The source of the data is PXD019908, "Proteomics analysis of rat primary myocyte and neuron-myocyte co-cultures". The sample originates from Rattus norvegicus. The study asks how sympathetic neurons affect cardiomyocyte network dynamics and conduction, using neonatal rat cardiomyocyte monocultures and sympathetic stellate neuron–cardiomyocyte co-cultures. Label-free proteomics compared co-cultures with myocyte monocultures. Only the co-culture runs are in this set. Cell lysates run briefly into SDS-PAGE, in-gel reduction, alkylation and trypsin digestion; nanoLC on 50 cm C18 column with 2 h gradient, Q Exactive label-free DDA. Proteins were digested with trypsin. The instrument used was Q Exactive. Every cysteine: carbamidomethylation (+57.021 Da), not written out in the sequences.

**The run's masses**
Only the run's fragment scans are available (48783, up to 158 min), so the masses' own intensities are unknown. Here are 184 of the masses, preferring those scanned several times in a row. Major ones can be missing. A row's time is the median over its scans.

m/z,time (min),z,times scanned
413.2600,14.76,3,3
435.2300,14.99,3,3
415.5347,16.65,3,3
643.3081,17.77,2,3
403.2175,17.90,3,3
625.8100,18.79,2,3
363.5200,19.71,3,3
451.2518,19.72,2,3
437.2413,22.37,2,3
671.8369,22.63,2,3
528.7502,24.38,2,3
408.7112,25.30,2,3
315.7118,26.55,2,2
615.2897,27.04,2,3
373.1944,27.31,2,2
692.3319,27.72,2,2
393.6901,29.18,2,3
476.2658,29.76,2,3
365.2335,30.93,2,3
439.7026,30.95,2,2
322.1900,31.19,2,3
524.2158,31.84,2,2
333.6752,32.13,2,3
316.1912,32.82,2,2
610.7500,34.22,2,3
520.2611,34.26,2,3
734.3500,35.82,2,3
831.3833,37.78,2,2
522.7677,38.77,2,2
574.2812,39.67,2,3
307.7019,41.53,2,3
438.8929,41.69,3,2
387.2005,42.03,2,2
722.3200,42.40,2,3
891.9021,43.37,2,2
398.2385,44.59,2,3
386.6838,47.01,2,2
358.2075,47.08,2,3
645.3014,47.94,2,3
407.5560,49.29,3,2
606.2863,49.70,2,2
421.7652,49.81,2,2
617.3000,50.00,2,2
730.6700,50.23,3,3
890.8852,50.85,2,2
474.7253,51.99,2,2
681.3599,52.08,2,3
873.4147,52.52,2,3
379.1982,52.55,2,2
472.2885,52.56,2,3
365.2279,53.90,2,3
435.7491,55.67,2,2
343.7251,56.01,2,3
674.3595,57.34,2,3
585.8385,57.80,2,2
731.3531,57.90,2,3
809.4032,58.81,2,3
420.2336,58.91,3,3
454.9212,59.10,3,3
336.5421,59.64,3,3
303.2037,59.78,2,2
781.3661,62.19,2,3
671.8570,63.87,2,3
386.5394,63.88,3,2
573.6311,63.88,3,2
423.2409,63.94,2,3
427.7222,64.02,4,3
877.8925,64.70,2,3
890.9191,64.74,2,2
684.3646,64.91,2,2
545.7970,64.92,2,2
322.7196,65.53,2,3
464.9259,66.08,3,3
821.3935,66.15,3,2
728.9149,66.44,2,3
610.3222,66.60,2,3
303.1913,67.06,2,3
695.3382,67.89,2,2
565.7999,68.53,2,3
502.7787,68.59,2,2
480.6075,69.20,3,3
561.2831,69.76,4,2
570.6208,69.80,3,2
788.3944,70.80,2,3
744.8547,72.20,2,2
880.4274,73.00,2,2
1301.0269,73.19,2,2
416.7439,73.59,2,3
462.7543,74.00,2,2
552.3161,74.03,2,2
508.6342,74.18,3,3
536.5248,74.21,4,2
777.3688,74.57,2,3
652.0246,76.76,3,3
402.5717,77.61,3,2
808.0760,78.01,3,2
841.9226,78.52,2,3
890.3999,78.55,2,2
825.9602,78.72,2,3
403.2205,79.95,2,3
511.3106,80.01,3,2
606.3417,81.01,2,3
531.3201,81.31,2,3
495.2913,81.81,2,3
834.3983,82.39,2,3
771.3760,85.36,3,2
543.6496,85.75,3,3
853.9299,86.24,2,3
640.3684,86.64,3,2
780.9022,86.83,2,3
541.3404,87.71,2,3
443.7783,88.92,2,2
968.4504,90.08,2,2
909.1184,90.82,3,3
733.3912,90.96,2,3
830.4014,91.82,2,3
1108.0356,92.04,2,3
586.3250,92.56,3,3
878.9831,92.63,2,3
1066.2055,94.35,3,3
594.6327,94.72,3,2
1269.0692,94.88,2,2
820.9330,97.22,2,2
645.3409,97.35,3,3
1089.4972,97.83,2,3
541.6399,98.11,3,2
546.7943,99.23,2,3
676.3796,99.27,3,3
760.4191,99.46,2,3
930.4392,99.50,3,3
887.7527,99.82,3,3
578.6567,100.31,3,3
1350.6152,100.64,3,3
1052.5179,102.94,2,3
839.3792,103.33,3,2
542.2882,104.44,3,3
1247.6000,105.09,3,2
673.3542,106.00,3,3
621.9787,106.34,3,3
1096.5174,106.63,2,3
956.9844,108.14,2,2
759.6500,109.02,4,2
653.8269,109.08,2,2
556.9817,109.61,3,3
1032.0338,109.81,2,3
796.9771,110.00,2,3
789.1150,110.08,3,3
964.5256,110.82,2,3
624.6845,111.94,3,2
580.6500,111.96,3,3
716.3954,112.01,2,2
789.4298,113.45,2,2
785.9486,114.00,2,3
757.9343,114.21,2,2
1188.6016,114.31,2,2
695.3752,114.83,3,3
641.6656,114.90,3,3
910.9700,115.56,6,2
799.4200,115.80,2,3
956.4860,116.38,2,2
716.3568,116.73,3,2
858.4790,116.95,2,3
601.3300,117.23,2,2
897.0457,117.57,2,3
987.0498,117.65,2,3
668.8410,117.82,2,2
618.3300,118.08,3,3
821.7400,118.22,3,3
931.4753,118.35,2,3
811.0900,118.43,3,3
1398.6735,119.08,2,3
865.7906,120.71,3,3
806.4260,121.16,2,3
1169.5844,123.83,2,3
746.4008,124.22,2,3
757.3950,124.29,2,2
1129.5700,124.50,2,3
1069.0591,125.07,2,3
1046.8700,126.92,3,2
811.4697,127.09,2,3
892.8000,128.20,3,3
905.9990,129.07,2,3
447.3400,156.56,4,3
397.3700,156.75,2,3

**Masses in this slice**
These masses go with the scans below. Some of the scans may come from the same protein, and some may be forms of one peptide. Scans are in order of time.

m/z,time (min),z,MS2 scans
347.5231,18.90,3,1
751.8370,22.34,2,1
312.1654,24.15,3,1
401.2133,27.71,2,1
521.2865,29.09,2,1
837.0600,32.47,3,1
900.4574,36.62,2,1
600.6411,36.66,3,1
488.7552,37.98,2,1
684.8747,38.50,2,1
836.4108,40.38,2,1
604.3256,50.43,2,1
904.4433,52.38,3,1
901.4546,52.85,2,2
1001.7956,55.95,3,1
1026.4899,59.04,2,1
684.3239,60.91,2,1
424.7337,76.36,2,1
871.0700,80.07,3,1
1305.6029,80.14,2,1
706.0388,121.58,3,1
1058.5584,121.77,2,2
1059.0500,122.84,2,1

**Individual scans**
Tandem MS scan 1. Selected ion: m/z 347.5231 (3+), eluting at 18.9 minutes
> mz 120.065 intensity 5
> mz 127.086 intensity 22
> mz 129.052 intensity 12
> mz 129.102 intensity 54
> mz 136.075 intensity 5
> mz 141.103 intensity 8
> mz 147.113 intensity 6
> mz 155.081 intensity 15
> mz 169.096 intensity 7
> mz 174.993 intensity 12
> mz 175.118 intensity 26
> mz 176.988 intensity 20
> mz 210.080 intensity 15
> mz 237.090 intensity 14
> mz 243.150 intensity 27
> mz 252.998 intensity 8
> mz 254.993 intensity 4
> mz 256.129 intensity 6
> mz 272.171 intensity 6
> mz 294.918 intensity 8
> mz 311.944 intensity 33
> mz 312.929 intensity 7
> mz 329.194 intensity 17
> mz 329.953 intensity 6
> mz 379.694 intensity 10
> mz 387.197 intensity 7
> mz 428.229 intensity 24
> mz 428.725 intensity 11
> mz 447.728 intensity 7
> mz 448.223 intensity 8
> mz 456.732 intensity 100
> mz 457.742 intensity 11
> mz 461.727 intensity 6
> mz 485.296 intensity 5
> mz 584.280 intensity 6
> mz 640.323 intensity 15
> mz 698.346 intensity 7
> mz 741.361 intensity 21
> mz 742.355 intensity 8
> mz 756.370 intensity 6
Interpretation: KGPTGDRGPR
Reliability: almost certain
Lower-ranked matches: none found
Assignments:
  127.086 int GP-CO
  155.081 int GP
  169.096 b2-NH3
  175.118 y1
  243.150 y4^2+
  256.129 int GPT
  272.171 y2
  329.194 y3
  379.694 y7^2+
  428.229 y8^2+
  447.728 y9-H2O^2+
  448.223 y9-NH3^2+
  456.732 y9^2+
  485.296 y4
  584.280 int PTGDRG
  640.323 y6-NH3
  741.361 y7-NH3

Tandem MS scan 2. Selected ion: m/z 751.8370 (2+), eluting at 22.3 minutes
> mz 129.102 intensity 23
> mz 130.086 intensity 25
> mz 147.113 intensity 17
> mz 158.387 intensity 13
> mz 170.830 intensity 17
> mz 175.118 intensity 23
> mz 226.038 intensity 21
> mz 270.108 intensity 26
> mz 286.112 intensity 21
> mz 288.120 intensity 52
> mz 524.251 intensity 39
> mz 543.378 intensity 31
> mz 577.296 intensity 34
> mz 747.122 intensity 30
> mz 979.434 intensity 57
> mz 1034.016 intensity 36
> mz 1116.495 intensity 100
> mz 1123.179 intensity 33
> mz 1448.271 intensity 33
Interpretation: ESAVHSEADQNTSK
Reliability: highly likely
Lower-ranked matches: none found
Assignments:
  129.102 y1-H2O
  130.086 y1-NH3
  147.113 y1
  270.108 b3-H2O
  288.120 b3
  524.251 b5
  577.296 y5
  979.434 y9
  1116.495 y10

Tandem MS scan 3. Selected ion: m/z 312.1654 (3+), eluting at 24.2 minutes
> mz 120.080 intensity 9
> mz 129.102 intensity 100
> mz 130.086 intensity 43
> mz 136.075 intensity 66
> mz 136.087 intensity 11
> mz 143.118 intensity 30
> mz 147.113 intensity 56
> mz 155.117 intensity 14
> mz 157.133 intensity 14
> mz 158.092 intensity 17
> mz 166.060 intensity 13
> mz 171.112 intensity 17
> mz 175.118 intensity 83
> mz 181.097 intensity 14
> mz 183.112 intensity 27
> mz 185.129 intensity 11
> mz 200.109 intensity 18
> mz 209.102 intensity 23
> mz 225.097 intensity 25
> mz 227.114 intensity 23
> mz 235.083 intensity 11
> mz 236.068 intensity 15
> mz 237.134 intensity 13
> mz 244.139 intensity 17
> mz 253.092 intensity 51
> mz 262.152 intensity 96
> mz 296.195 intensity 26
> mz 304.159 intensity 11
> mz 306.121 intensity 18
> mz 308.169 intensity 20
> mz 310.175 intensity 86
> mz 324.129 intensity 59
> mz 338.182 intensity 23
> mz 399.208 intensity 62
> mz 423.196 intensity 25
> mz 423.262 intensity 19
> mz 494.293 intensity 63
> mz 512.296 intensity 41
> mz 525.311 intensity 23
Interpretation: DHAVLHSR
Reliability: almost certain
Lower-ranked matches: none found
Assignments:
  143.118 int AV-CO
  158.092 y1-NH3
  171.112 int AV
  175.118 y1
  200.109 y3^2+
  209.102 int HA
  225.097 a2
  235.083 b2-H2O
  244.139 y2-H2O
  253.092 b2
  262.152 y2
  306.121 b3-H2O
  308.169 int HAV
  324.129 b3
  338.182 int LHS
  399.208 y3
  423.196 b4
  512.296 y4

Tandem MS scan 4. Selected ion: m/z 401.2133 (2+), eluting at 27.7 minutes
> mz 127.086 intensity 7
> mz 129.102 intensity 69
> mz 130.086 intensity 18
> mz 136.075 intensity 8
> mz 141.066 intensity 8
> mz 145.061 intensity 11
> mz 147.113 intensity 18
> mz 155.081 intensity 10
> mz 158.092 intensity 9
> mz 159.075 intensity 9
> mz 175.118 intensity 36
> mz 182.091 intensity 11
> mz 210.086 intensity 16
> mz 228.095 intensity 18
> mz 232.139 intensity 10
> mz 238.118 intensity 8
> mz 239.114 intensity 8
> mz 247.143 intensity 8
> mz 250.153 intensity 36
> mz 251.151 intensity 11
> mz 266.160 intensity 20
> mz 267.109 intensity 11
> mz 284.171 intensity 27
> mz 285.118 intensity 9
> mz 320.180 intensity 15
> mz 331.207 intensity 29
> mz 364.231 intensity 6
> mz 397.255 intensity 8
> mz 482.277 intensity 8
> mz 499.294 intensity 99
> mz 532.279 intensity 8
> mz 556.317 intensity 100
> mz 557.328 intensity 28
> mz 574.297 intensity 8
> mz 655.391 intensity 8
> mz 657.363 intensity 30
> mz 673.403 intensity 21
Interpretation: GSTGPAGVR
Reliability: almost certain
Lower-ranked matches: none found
Assignments:
  127.086 int GP-CO
  141.066 int TG-H2O
  145.061 b2
  155.081 int GP
  158.092 y1-NH3
  159.075 int TG
  175.118 y1
  228.095 b3-H2O
  250.153 y5^2+
  285.118 b4-H2O
  320.180 y7-H2O^2+
  331.207 y3
  499.294 y5
  556.317 y6
  657.363 y7

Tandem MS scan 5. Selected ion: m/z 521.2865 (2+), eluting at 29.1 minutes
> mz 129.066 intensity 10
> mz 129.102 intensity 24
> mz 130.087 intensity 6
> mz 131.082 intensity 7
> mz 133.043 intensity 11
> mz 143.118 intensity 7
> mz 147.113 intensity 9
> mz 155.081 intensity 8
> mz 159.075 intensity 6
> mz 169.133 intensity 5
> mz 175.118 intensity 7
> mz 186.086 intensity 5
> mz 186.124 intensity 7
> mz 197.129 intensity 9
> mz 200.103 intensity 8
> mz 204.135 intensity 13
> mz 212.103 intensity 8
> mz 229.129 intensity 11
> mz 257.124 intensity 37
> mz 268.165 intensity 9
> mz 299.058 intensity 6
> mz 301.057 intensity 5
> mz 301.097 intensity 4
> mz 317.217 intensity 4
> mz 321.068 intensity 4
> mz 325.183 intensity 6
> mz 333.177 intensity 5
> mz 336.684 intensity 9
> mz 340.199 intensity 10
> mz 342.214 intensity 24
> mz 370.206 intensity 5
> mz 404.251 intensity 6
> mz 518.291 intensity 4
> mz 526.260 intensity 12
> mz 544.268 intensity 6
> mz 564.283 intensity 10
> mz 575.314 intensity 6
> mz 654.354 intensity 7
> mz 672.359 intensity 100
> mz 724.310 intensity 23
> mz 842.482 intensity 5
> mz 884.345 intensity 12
Interpretation: GAAGIPGGKGEK
Reliability: highly likely
Lower-ranked matches: none found
Assignments:
  129.066 b2
  129.102 y1-H2O
  130.087 y1-NH3
  147.113 y1
  155.081 int PG
  186.124 int GK
  200.103 b3
  212.103 int PGG
  229.129 a4
  257.124 b4
  268.165 int GIP
  333.177 y3
  336.684 y7^2+
  340.199 int PGGK
  342.214 a5
  370.206 b5
  518.291 y5
  526.260 int PGGKGE
  575.314 y6
  654.354 y7-H2O
  672.359 y7
  842.482 y9
Probable second peptide in the scan: ASCCCSLGK (2+, m/z 521.71): b2 159.075, y2 204.135, y3 317.217, y4 404.251, y5 564.283, y6 724.310, y7 884.345

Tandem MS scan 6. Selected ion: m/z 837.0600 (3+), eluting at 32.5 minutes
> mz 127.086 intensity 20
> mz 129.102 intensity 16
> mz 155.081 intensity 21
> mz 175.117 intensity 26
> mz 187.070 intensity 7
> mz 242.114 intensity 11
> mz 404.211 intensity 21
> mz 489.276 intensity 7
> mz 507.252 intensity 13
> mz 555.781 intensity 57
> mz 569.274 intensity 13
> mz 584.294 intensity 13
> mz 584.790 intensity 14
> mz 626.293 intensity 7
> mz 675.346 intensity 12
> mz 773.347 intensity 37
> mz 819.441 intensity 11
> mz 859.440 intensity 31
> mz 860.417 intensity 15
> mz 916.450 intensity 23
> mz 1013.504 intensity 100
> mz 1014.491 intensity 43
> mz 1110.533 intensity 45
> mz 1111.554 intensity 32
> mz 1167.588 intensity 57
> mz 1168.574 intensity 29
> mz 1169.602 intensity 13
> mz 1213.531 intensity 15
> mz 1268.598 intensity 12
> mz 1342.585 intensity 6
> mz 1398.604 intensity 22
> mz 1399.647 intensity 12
Interpretation: GETGNKGEPGSAGAQGPPGPSGEEGKR picked at isotope +1
Reliability: more likely than not
Lower-ranked matches: GETGNKGEPGSAGAQ[+0.9840]GPPGPSGEEGKR, less likely
Deamidation and a 13C precursor both add about 1 Da.
Assignments for the first candidate:
  127.086 int PG-CO
  155.081 int PG
  175.117 y1
  187.070 b2
  242.114 int PGS
  489.276 y4
  507.252 y10^2+
  555.781 y11^2+
  569.274 b6-H2O
  584.294 y12^2+
  584.790 y12^2+ M+1
  626.293 b7-H2O
  675.346 y6
  773.347 b8
  859.440 y8
  916.450 y9
  1013.504 y10
  1110.533 y11
  1167.588 y12
  1213.531 b14
  1398.604 b16

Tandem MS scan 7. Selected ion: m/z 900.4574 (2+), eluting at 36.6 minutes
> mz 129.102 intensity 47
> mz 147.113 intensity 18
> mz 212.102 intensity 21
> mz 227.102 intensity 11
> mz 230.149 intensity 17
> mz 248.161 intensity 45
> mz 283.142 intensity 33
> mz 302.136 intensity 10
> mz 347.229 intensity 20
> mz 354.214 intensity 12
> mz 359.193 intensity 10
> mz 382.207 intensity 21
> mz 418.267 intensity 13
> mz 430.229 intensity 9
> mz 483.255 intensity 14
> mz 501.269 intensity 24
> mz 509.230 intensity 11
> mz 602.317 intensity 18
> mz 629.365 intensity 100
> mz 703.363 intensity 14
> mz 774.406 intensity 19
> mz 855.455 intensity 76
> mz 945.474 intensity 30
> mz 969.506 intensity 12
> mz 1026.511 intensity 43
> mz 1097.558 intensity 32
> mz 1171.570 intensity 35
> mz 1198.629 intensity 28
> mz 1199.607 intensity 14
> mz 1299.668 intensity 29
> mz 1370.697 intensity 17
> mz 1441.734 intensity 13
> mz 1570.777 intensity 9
Interpretation: KTEAATTAGNPEPNAVTK
Reliability: almost certain
Lower-ranked matches: none found
Assignments:
  129.102 y1-H2O
  147.113 y1
  212.102 int NP
  227.102 int PE
  230.149 b2
  248.161 y2
  283.142 int PNA
  302.136 int TEA
  347.229 y3
  359.193 b3
  382.207 int PNAV
  418.267 y4
  430.229 b4
  483.255 b5-H2O
  501.269 b5
  602.317 b6
  629.365 y6
  703.363 b7
  774.406 b8
  855.455 y8
  945.474 b10
  969.506 y9
  1026.511 y10
  1097.558 y11
  1171.570 b12
  1198.629 y12
  1299.668 y13
  1370.697 y14
  1441.734 y15
  1570.777 y16

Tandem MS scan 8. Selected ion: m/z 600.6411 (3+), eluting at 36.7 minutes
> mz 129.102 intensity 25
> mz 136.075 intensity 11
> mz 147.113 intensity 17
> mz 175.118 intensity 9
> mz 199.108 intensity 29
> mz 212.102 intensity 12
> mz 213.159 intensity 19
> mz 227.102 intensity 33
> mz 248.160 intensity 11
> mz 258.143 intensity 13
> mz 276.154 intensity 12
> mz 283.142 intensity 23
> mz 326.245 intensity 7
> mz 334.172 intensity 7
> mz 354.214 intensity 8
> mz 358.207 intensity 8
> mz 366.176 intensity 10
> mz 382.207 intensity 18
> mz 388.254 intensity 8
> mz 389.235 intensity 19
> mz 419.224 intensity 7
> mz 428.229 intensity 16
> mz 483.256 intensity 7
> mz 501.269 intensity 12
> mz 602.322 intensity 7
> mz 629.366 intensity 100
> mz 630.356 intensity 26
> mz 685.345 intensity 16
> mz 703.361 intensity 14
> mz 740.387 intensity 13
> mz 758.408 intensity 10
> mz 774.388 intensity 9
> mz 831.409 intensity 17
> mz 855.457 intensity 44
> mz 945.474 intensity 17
Same neutral mass as scan 7, in a different charge state and at about the same time. Shared peaks include scan 7's b6, b7, b8, b10, y1, y2, y6 and y8.
Interpretation: KTEAATTAGNPEPNAVTK
Reliability: almost certain
Lower-ranked matches: none found
Assignments:
  129.102 y1-H2O
  147.113 y1
  199.108 int PE-CO
  212.102 int NP
  227.102 int PE
  248.160 y2
  258.143 y5-NH3^2+
  283.142 int PNA
  382.207 int PNAV
  419.224 y8-H2O^2+
  428.229 y8^2+
  483.256 b5-H2O
  501.269 b5
  602.322 b6
  629.366 y6
  685.345 b7-H2O
  703.361 b7
  740.387 y7-H2O
  758.408 y7
  774.388 b8
  831.409 b9
  855.457 y8
  945.474 b10

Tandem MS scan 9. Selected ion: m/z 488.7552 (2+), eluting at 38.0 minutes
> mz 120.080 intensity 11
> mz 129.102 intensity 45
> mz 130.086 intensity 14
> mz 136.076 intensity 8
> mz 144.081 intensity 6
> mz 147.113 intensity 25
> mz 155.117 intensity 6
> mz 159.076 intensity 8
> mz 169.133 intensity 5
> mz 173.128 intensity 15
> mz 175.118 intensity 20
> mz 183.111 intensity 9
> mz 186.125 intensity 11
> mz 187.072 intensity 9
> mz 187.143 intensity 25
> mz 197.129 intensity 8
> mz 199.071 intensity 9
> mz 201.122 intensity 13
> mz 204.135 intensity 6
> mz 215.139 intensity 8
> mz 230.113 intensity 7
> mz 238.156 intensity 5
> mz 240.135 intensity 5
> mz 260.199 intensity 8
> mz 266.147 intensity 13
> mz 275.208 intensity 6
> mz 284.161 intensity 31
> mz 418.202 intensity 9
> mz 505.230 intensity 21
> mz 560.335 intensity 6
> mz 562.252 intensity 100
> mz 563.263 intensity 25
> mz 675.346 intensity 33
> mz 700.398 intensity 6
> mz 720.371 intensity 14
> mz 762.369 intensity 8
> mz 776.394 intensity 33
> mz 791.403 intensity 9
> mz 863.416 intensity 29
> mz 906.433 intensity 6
Interpretation: LSTLGSGGER
Reliability: almost certain
Lower-ranked matches: none found
Assignments:
  159.076 int GE-CO
  173.128 a2
  175.118 y1
  183.111 b2-H2O
  187.072 int GE
  187.143 int TL-CO
  197.129 int TL-H2O
  201.122 b2
  215.139 int TL
  284.161 b3-H2O
  418.202 y4
  505.230 y5
  562.252 y6
  675.346 y7
  776.394 y8
  863.416 y9

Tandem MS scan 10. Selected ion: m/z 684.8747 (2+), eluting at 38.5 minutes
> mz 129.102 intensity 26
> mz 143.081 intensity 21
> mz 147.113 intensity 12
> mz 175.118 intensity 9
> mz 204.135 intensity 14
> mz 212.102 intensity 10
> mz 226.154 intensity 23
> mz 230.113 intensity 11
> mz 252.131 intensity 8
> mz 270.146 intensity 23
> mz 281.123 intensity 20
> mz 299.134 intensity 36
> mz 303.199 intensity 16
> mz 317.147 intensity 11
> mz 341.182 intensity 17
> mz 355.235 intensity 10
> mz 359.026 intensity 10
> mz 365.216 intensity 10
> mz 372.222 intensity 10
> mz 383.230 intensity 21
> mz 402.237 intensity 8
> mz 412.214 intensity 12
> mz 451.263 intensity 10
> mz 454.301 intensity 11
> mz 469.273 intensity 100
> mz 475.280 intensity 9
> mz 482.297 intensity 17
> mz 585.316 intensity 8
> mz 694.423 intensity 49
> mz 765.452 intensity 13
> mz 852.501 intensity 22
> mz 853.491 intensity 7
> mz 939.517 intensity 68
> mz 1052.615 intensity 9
Interpretation: AASSISSAPKPPAGK
Reliability: almost certain
Lower-ranked matches: none found
Assignments:
  129.102 y1-H2O
  143.081 b2
  147.113 y1
  204.135 y2
  212.102 b3-H2O
  226.154 int PK
  230.113 b3
  299.134 b4-H2O
  317.147 b4
  372.222 y4
  383.230 y8^2+
  412.214 b5-H2O
  469.273 y5
  694.423 y7
  765.452 y8
  852.501 y9
  939.517 y10
  1052.615 y11

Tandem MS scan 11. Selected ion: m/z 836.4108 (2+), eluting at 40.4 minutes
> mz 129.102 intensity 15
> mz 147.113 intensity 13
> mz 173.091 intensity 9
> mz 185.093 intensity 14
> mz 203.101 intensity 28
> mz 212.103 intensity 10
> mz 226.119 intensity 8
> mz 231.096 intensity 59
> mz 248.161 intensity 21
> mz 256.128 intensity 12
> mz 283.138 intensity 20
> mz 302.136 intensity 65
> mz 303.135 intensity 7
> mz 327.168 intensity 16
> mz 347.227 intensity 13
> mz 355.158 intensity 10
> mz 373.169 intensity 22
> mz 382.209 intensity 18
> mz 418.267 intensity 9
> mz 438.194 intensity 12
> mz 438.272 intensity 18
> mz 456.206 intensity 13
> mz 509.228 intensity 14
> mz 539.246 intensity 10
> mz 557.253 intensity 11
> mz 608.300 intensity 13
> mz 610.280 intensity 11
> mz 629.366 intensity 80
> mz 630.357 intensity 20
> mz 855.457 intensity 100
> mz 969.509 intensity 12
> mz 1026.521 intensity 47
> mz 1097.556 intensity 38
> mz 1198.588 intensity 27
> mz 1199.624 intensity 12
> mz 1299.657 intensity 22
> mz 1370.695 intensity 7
Against scan 7, the neutral mass is about 128.09 Da lighter. Recurring here: scan 7's y4, y6, y8, y9, y10, y11, y13 and y14. Moved by the same mass: that scan's b3 to 231.096 (b2 here), b4 to 302.136 (b3 here), b5 to 373.169 (b4 here).
Interpretation: TEAATTAGNPEPNAVTK
Reliability: almost certain
Lower-ranked matches: none found
Assignments:
  129.102 y1-H2O
  147.113 y1
  173.091 int AT
  203.101 a2
  212.103 int NP
  231.096 b2
  248.161 y2
  283.138 int PNA
  302.136 b3
  347.227 y3
  355.158 b4-H2O
  373.169 b4
  382.209 int PNAV
  418.267 y4
  456.206 b5-H2O
  557.253 b6-H2O
  608.300 int PEPNAV
  629.366 y6
  855.457 y8
  969.509 y9
  1026.521 y10
  1097.556 y11
  1198.588 y12
  1299.657 y13
  1370.695 y14

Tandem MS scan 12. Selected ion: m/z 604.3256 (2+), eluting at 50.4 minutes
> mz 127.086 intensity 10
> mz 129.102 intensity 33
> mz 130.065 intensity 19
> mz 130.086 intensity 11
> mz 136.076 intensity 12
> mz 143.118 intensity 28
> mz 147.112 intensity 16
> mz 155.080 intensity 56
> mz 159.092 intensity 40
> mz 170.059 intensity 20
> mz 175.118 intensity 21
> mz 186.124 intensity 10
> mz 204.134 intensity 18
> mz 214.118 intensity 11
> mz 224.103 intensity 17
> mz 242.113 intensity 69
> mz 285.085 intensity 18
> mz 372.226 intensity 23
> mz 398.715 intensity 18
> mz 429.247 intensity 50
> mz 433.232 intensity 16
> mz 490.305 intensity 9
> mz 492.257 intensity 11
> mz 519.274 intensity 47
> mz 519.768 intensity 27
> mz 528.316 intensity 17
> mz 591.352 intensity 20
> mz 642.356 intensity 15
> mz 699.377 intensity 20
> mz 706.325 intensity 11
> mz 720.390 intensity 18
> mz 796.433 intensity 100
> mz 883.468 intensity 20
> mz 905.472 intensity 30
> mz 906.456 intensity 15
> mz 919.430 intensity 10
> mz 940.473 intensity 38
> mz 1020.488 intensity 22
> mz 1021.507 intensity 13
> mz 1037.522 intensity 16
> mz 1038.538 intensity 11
Interpretation: GLPGSPGNVGPAGK
Reliability: almost certain
Lower-ranked matches: none found
Assignments:
  127.086 int PG-CO
  129.102 y1-H2O
  130.086 y1-NH3
  143.118 a2
  147.112 y1
  155.080 int PG
  186.124 y2-H2O
  204.134 y2
  214.118 int NV
  224.103 int PGS-H2O
  242.113 int PGS
  372.226 y4
  398.715 y9^2+
  429.247 y5
  433.232 y10-H2O^2+
  519.274 y12^2+
  528.316 y6
  642.356 y7
  699.377 y8
  796.433 y9
  883.468 y10
  940.473 y11
  1037.522 y12

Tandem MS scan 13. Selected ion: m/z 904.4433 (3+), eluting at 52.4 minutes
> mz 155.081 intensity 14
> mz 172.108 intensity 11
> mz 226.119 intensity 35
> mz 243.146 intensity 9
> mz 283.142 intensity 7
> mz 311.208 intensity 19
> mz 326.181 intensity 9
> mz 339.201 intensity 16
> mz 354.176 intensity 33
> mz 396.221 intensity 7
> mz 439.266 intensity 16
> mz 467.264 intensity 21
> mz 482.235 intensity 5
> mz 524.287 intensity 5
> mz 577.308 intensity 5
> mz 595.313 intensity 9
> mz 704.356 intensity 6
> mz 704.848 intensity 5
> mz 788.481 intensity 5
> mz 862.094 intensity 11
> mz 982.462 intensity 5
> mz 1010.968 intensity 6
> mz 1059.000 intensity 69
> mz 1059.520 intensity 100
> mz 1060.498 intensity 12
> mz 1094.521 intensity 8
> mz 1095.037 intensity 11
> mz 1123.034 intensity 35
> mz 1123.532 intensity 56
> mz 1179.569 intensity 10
Interpretation: GAPGAIGAPGPAGASGDRGEAGAAGPSGPAGPR
Reliability: about even
Lower-ranked matches: none found
Assignments:
  155.081 int PG
  226.119 b3
  283.142 b4
  326.181 a5
  339.201 int PGAI
  354.176 b5
  396.221 int PGAIG
  439.266 a6
  467.264 b6
  524.287 b7
  577.308 b8-H2O
  595.313 b8
  704.356 y16^2+
  1059.000 y25^2+
  1094.521 y26^2+
  1123.034 y27^2+
  1123.532 y27^2+ M+1
  1179.569 y28^2+

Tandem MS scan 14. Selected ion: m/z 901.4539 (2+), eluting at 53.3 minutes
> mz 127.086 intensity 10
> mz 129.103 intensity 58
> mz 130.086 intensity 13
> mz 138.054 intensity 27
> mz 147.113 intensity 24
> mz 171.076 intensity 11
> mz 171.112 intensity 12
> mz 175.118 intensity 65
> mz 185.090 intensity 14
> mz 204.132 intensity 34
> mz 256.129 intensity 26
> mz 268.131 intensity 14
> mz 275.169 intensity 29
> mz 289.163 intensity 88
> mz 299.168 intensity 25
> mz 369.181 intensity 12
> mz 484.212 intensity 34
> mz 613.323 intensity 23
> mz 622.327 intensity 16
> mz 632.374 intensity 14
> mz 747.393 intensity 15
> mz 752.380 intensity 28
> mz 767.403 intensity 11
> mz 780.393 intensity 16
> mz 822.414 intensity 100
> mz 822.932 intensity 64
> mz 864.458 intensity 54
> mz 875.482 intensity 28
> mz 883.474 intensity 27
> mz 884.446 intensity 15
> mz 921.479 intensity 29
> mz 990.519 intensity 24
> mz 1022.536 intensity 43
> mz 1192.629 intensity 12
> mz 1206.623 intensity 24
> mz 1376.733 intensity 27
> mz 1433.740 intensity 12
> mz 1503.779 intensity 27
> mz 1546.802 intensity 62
Interpretation: TGPP[+15.9949]GPSGITGPPGPP[+15.9949]GAAGK
Reliability: more likely than not
Lower-ranked matches: TGPP[+15.9949]GPSGITGPP[+15.9949]GPPGAAGK, less likely
The fragments leave the site open.
Assignments for the first candidate:
  129.103 y1-H2O
  130.086 y1-NH3
  147.113 y1
  171.076 int P[+15.9949]G
  171.112 int GI
  185.090 int PS
  204.132 y2
  256.129 b3
  268.131 int GPP[+15.9949]
  275.169 y3
  369.181 b4
  613.323 y7
  767.403 y9
  780.393 b9
  822.414 y19^2+
  864.458 y10
  921.479 y11
  1022.536 y12
  1192.629 y14
  1376.733 y16
  1433.740 y17
  1546.802 y18

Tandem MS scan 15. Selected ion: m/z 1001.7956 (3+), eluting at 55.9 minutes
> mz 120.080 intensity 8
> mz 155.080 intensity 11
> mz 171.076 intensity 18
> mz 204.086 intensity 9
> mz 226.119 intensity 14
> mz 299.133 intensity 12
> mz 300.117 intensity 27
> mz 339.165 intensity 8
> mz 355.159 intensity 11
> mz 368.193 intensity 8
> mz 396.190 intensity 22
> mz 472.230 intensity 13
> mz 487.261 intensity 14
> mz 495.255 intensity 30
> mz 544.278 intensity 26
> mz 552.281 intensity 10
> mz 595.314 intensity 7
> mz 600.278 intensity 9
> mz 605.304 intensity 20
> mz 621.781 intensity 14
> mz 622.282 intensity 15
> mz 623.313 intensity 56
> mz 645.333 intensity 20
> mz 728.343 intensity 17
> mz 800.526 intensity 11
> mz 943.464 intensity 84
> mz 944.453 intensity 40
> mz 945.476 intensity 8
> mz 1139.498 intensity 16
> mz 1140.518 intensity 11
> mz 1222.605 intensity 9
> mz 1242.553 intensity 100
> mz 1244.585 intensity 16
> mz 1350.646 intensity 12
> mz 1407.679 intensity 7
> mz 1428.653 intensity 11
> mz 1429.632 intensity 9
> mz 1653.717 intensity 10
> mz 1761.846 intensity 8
Interpretation: GPP[+15.9949]GAVGAP[+15.9949]GPQGFQGPAGEP[+15.9949]GEP[+15.9949]GQTGPAGSR
Reliability: less likely
Lower-ranked matches: none found
Assignments:
  120.080 immonium F
  155.080 b2
  171.076 int P[+15.9949]G
  226.119 int PQ
  299.133 int P[+15.9949]GQ
  300.117 int GEP[+15.9949]
  339.165 int PP[+15.9949]GA
  355.159 int PAGE
  368.193 a5
  396.190 b5
  472.230 y10^2+
  487.261 y5
  495.255 b6
  544.278 y6
  552.281 b7
  600.278 int P[+15.9949]GPQGF
  605.304 b8-H2O
  621.781 y13^2+
  622.282 y13^2+ M+1
  623.313 b8
  645.333 y7
  943.464 y10
  1222.605 b14
  1242.553 y13
  1350.646 b15
  1407.679 b16
  1428.653 y15
  1653.717 y18
  1761.846 b20

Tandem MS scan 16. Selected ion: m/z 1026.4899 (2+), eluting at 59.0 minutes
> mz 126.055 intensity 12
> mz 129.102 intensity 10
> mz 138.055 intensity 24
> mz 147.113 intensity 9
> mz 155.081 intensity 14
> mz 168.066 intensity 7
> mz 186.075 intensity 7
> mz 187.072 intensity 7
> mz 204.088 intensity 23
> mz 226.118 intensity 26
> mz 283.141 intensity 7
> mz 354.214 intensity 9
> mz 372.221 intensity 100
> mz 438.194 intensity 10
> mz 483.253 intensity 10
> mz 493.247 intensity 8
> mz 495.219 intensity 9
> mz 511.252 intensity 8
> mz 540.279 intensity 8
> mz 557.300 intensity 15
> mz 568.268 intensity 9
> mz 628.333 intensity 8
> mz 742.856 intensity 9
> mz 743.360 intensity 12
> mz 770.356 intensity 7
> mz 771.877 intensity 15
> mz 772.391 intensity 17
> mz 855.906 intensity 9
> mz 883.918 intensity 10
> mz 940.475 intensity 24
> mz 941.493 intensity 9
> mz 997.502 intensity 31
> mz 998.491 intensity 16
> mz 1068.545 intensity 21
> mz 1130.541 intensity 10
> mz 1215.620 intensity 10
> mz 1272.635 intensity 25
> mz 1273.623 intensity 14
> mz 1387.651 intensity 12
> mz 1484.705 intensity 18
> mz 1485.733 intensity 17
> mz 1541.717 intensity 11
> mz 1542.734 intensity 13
Interpretation: GEVGPAGPN[+0.9840]GFAGPAGSAGQPGAK
Reliability: almost certain
Lower-ranked matches: none found
Assignments:
  129.102 y1-H2O
  147.113 y1
  155.081 int GP
  187.072 b2
  226.118 int QP
  283.141 int GQP
  354.214 y4-H2O
  372.221 y4
  438.194 int PAGPN[+0.9840]
  483.253 y5-NH3
  493.247 b6-H2O
  495.219 int PAGPN[+0.9840]G
  511.252 b6
  540.279 y6-NH3
  557.300 y6
  568.268 b7
  628.333 y7
  742.856 y17^2+
  743.360 y17^2+ M+1
  772.391 y9
  883.918 y21^2+
  940.475 y11
  997.502 y12
  1068.545 y13
  1215.620 y14
  1272.635 y15
  1387.651 y16
  1484.705 y17
  1541.717 y18

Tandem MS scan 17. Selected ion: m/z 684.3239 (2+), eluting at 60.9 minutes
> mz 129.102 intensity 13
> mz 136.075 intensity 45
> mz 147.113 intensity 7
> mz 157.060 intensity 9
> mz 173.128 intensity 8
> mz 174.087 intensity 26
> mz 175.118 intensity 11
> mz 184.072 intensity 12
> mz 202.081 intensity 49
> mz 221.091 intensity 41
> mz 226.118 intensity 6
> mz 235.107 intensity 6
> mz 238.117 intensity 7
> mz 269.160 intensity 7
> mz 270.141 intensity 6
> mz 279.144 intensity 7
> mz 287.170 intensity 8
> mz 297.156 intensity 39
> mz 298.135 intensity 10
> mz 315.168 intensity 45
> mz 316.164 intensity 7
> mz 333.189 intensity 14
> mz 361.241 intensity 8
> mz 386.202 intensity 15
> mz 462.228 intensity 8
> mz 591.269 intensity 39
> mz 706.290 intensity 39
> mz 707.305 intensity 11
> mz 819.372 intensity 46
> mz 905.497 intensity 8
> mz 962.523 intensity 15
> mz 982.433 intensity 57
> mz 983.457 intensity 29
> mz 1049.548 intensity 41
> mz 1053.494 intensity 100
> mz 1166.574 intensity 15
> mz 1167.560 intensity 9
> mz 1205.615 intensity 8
Interpretation: NSIAYLDEETGR
Reliability: almost certain
Lower-ranked matches: none found
Assignments:
  136.075 immonium Y
  174.087 a2
  175.118 y1
  184.072 b2-H2O
  202.081 b2
  235.107 int AY
  287.170 a3
  297.156 b3-H2O
  298.135 b3-NH3
  315.168 b3
  316.164 y3-NH3
  333.189 y3
  386.202 b4
  462.228 y4
  591.269 y5
  706.290 y6
  819.372 y7
  982.433 y8
  1053.494 y9
  1166.574 y10

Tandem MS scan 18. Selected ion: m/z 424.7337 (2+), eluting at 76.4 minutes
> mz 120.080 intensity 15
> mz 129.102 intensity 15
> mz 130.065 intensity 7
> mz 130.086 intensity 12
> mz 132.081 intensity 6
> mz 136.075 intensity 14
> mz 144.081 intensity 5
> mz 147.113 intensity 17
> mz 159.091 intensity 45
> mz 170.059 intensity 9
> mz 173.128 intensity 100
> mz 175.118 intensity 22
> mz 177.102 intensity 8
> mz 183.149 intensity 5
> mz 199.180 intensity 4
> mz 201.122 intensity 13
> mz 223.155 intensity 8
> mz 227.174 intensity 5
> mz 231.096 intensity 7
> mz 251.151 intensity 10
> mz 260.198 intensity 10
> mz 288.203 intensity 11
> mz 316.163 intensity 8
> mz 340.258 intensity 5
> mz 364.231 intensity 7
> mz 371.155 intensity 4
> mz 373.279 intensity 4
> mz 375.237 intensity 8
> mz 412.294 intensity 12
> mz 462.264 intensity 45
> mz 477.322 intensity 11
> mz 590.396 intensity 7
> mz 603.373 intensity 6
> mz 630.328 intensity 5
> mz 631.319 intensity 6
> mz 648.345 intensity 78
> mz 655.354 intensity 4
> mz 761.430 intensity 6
Interpretation: SLWSSLR
Reliability: almost certain
Lower-ranked matches: none found
Assignments:
  159.091 immonium W
  173.128 a2
  175.118 y1
  201.122 b2
  288.203 y2
  316.163 y5-NH3^2+
  375.237 y3
  462.264 y4
  630.328 y5-H2O
  631.319 y5-NH3
  648.345 y5
  761.430 y6

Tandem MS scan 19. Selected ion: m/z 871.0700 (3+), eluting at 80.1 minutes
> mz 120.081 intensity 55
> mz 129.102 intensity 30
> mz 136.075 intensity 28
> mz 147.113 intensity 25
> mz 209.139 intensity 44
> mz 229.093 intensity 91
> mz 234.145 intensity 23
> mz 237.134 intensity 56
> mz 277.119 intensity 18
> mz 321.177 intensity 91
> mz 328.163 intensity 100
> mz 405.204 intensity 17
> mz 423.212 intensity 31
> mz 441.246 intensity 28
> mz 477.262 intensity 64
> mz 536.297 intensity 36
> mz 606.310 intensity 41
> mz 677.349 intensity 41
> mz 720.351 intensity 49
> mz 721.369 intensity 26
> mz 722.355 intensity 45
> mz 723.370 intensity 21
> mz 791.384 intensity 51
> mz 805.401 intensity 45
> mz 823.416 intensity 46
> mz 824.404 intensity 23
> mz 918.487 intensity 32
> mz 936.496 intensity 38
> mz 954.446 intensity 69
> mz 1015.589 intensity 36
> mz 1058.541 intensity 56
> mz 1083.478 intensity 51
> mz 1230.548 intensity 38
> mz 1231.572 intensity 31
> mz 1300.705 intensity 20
Interpretation: HVWLGETIN[+0.9840]GGSQFEYNAEGVSSK picked at isotope +1
Reliability: more likely than not
Lower-ranked matches: HVWLGETINGGSQFEYNAEGVSSK picked at isotope +2, less likely; HVWLGETINGGSQ[+0.9840]FEYNAEGVSSK picked at isotope +1, less likely
Deamidation and a 13C precursor both add about 1 Da.
Assignments for the first candidate:
  120.081 immonium F
  129.102 y1-H2O
  136.075 immonium Y
  147.113 y1
  209.139 a2
  234.145 y2
  237.134 b2
  277.119 int FE
  321.177 y3
  405.204 b3-H2O
  423.212 b3
  477.262 y5
  536.297 b4
  606.310 y6
  677.349 y7
  722.355 b6
  791.384 y8
  805.401 b7-H2O
  823.416 b7
  918.487 b8-H2O
  936.496 b8
  954.446 y9
  1083.478 y10
  1230.548 y11

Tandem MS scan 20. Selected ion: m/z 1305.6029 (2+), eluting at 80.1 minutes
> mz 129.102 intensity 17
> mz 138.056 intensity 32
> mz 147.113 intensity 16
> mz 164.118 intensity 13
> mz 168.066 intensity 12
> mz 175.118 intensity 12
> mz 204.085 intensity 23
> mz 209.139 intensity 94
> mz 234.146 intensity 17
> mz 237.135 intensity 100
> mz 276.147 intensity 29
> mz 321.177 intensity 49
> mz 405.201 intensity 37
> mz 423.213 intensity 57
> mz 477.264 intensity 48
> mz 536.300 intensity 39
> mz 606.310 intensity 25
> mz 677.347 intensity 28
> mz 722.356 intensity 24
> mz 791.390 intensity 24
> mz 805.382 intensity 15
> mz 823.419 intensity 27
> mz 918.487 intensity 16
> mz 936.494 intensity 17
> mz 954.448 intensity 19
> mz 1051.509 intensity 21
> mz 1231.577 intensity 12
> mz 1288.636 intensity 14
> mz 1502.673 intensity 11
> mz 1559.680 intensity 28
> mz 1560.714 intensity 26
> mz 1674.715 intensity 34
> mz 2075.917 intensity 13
Interpretation: HVWLGETIN[+0.9840]GGSQFEYNAEGVSSK
Reliability: highly likely
Lower-ranked matches: none found
Assignments:
  129.102 y1-H2O
  147.113 y1
  209.139 a2
  234.146 y2
  237.135 b2
  321.177 y3
  405.201 b3-H2O
  423.213 b3
  477.264 y5
  536.300 b4
  606.310 y6
  677.347 y7
  722.356 b6
  791.390 y8
  823.419 b7
  918.487 b8-H2O
  936.494 b8
  954.448 y9
  1051.509 b9
  1502.673 y14
  1559.680 y15
  1674.715 y16

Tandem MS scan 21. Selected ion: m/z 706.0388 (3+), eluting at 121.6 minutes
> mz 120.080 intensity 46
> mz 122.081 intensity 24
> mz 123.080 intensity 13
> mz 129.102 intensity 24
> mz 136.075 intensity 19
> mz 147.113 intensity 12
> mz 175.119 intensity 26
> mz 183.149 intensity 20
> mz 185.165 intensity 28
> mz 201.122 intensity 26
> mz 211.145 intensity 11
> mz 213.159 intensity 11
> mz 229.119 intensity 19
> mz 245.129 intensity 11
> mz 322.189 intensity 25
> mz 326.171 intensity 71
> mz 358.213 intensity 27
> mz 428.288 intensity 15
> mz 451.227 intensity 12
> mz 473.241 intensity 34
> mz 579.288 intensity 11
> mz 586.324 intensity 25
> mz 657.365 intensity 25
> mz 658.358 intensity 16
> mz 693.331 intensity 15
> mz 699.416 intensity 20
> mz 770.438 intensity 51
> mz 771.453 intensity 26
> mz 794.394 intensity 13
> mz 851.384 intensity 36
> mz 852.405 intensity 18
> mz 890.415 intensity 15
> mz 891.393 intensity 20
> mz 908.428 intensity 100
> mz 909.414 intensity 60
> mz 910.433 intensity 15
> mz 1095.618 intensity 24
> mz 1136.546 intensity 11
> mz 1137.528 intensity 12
Interpretation: LPFLDIAPLDIGGTNQEFR
Reliability: almost certain
Lower-ranked matches: none found
Assignments:
  120.080 immonium F
  175.119 y1
  183.149 a2
  201.122 int LD-CO
  211.145 b2
  229.119 int LD
  245.129 int PF
  322.189 y2
  326.171 int PLD
  358.213 b3
  451.227 y3
  473.241 int PFLD
  579.288 y4
  586.324 b5
  657.365 int PFLDIA
  693.331 y5
  699.416 b6
  770.438 b7
  794.394 y6
  851.384 y7
  890.415 y8-H2O
  891.393 y8-NH3
  908.428 y8
  1095.618 b10
  1136.546 y10

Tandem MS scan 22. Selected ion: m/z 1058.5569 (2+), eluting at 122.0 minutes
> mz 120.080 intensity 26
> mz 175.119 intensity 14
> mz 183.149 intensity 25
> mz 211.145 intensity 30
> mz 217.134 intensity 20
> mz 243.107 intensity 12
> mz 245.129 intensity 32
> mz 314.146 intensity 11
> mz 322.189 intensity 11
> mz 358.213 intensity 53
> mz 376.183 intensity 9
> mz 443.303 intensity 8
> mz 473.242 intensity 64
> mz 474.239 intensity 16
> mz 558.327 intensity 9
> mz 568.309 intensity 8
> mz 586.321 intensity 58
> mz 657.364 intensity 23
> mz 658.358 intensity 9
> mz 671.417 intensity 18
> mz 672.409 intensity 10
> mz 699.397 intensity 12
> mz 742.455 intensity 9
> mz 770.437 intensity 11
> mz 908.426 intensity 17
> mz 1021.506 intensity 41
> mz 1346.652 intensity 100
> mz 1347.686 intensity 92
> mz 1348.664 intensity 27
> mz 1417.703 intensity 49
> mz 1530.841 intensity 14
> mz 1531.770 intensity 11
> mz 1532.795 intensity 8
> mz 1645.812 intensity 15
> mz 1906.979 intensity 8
The same neutral mass as scan 21, at another charge and at about the same time. The peaks in common include scan 21's b2, b3, b5, b7, y1, y2 and y8.
Interpretation: LPFLDIAPLDIGGTNQEFR
Reliability: almost certain
Lower-ranked matches: none found
Assignments:
  120.080 immonium F
  175.119 y1
  183.149 a2
  211.145 b2
  217.134 int PF-CO
  243.107 int NQ
  245.129 int PF
  322.189 y2
  358.213 b3
  376.183 int FLD
  558.327 a5
  568.309 b5-H2O
  586.321 b5
  699.397 b6
  770.437 b7
  908.426 y8
  1021.506 y9
  1346.652 y12
  1417.703 y13
  1645.812 y15

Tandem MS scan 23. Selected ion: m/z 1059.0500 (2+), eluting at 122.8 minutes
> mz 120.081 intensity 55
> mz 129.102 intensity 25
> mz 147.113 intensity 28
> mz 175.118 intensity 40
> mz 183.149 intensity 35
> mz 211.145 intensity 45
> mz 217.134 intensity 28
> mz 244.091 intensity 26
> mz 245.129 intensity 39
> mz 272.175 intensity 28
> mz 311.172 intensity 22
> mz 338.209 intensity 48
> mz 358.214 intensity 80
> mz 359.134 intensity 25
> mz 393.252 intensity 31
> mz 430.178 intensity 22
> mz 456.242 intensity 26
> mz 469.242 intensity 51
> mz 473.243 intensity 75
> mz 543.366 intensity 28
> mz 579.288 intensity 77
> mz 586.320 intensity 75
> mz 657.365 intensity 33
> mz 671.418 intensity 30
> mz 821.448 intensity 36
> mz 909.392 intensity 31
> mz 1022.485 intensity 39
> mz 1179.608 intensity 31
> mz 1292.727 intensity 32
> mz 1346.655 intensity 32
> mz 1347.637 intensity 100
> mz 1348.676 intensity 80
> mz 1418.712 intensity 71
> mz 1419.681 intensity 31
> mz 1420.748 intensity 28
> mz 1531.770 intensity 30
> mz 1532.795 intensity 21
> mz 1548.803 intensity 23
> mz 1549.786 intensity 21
Against scan 22, this peptide measures about 0.99 Da heavier. Recurring here: scan 22's b2, b3, b5 and y1. Moved by the same mass: scan 22's y8 to 909.392, y9 to 1022.485, y12 to 1347.637, y13 to 1418.712.
Interpretation: LPFLDIAPLDIGGTN[+0.9840]QEFR
Reliability: highly likely
Lower-ranked matches: none found
Assignments:
  120.081 immonium F
  175.118 y1
  183.149 a2
  211.145 b2
  217.134 int PF-CO
  244.091 int N[+0.9840]Q
  245.129 int PF
  358.214 b3
  579.288 y4
  586.320 b5
  909.392 y8
  1022.485 y9
  1347.637 y12
  1418.712 y13
  1531.770 y14

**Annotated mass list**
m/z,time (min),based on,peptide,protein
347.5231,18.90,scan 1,KGPTGDRGPR,Col1a2
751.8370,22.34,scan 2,ESAVHSEADQNTSK,Nemf
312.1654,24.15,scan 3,DHAVLHSR,Adpgk
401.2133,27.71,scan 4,GSTGPAGVR,Col1a2
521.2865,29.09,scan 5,GAAGIPGGKGEK,Col1a2
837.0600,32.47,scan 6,GETGNKGEPGSAGAQGPPGPSGEEGKR picked at isotope +1 (uncertain),Col1a2
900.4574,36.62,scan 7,KTEAATTAGNPEPNAVTK,Map4
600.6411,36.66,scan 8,KTEAATTAGNPEPNAVTK,Map4
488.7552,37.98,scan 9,LSTLGSGGER,Pgrmc2
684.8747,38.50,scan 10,AASSISSAPKPPAGK,Map4
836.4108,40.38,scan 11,TEAATTAGNPEPNAVTK,Map4
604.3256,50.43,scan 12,GLPGSPGNVGPAGK,Col1a2
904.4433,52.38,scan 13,GAPGAIGAPGPAGASGDRGEAGAAGPSGPAGPR (uncertain),"Col1a2, if the peptide is right"
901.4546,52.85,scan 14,TGPP[+15.9949]GPSGITGPPGPP[+15.9949]GAAGK (uncertain),"Col1a2, if the peptide is right"
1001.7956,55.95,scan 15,GPP[+15.9949]GAVGAP[+15.9949]GPQGFQGPAGEP[+15.9949]GEP[+15.9949]GQTGPAGSR (only a guess),"Col1a2, if the peptide is right"
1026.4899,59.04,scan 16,GEVGPAGPN[+0.9840]GFAGPAGSAGQPGAK,Col1a2
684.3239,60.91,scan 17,NSIAYLDEETGR,Col1a2
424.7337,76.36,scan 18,SLWSSLR,Adpgk
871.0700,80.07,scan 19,HVWLGETIN[+0.9840]GGSQFEYNAEGVSSK picked at isotope +1 (uncertain),Col1a2
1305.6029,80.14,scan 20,HVWLGETIN[+0.9840]GGSQFEYNAEGVSSK,Col1a2
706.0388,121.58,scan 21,LPFLDIAPLDIGGTNQEFR,Col1a2
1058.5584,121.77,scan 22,LPFLDIAPLDIGGTNQEFR,Col1a2
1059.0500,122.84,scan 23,LPFLDIAPLDIGGTN[+0.9840]QEFR,Col1a2

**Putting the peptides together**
- Scans 1, 4, 5, 6, 12, 16, 17, 19, 20, 21, 22 and 23: 9 peptides of Collagen alpha-2(I) chain (Col1a2, P02466). These scans cover residues 32-41, 361-387, 430-438, 457-470, 652-663, 721-744, 1231-1254, 1280-1291 and 1345-1363 of its 1372 residues. Scans 13, 14 and 15 may belong here too.
- Scans 3 and 18: 2 peptides of ADP-dependent glucokinase (Adpgk, G3V784). These scans cover residues 34-40 and 105-112 of its 496 residues.
- Scans 7, 8, 10 and 11: 3 peptides of Microtubule-associated protein (Map4, A0A8L2QPR2). These scans cover residues 933-965 of its 1109 residues.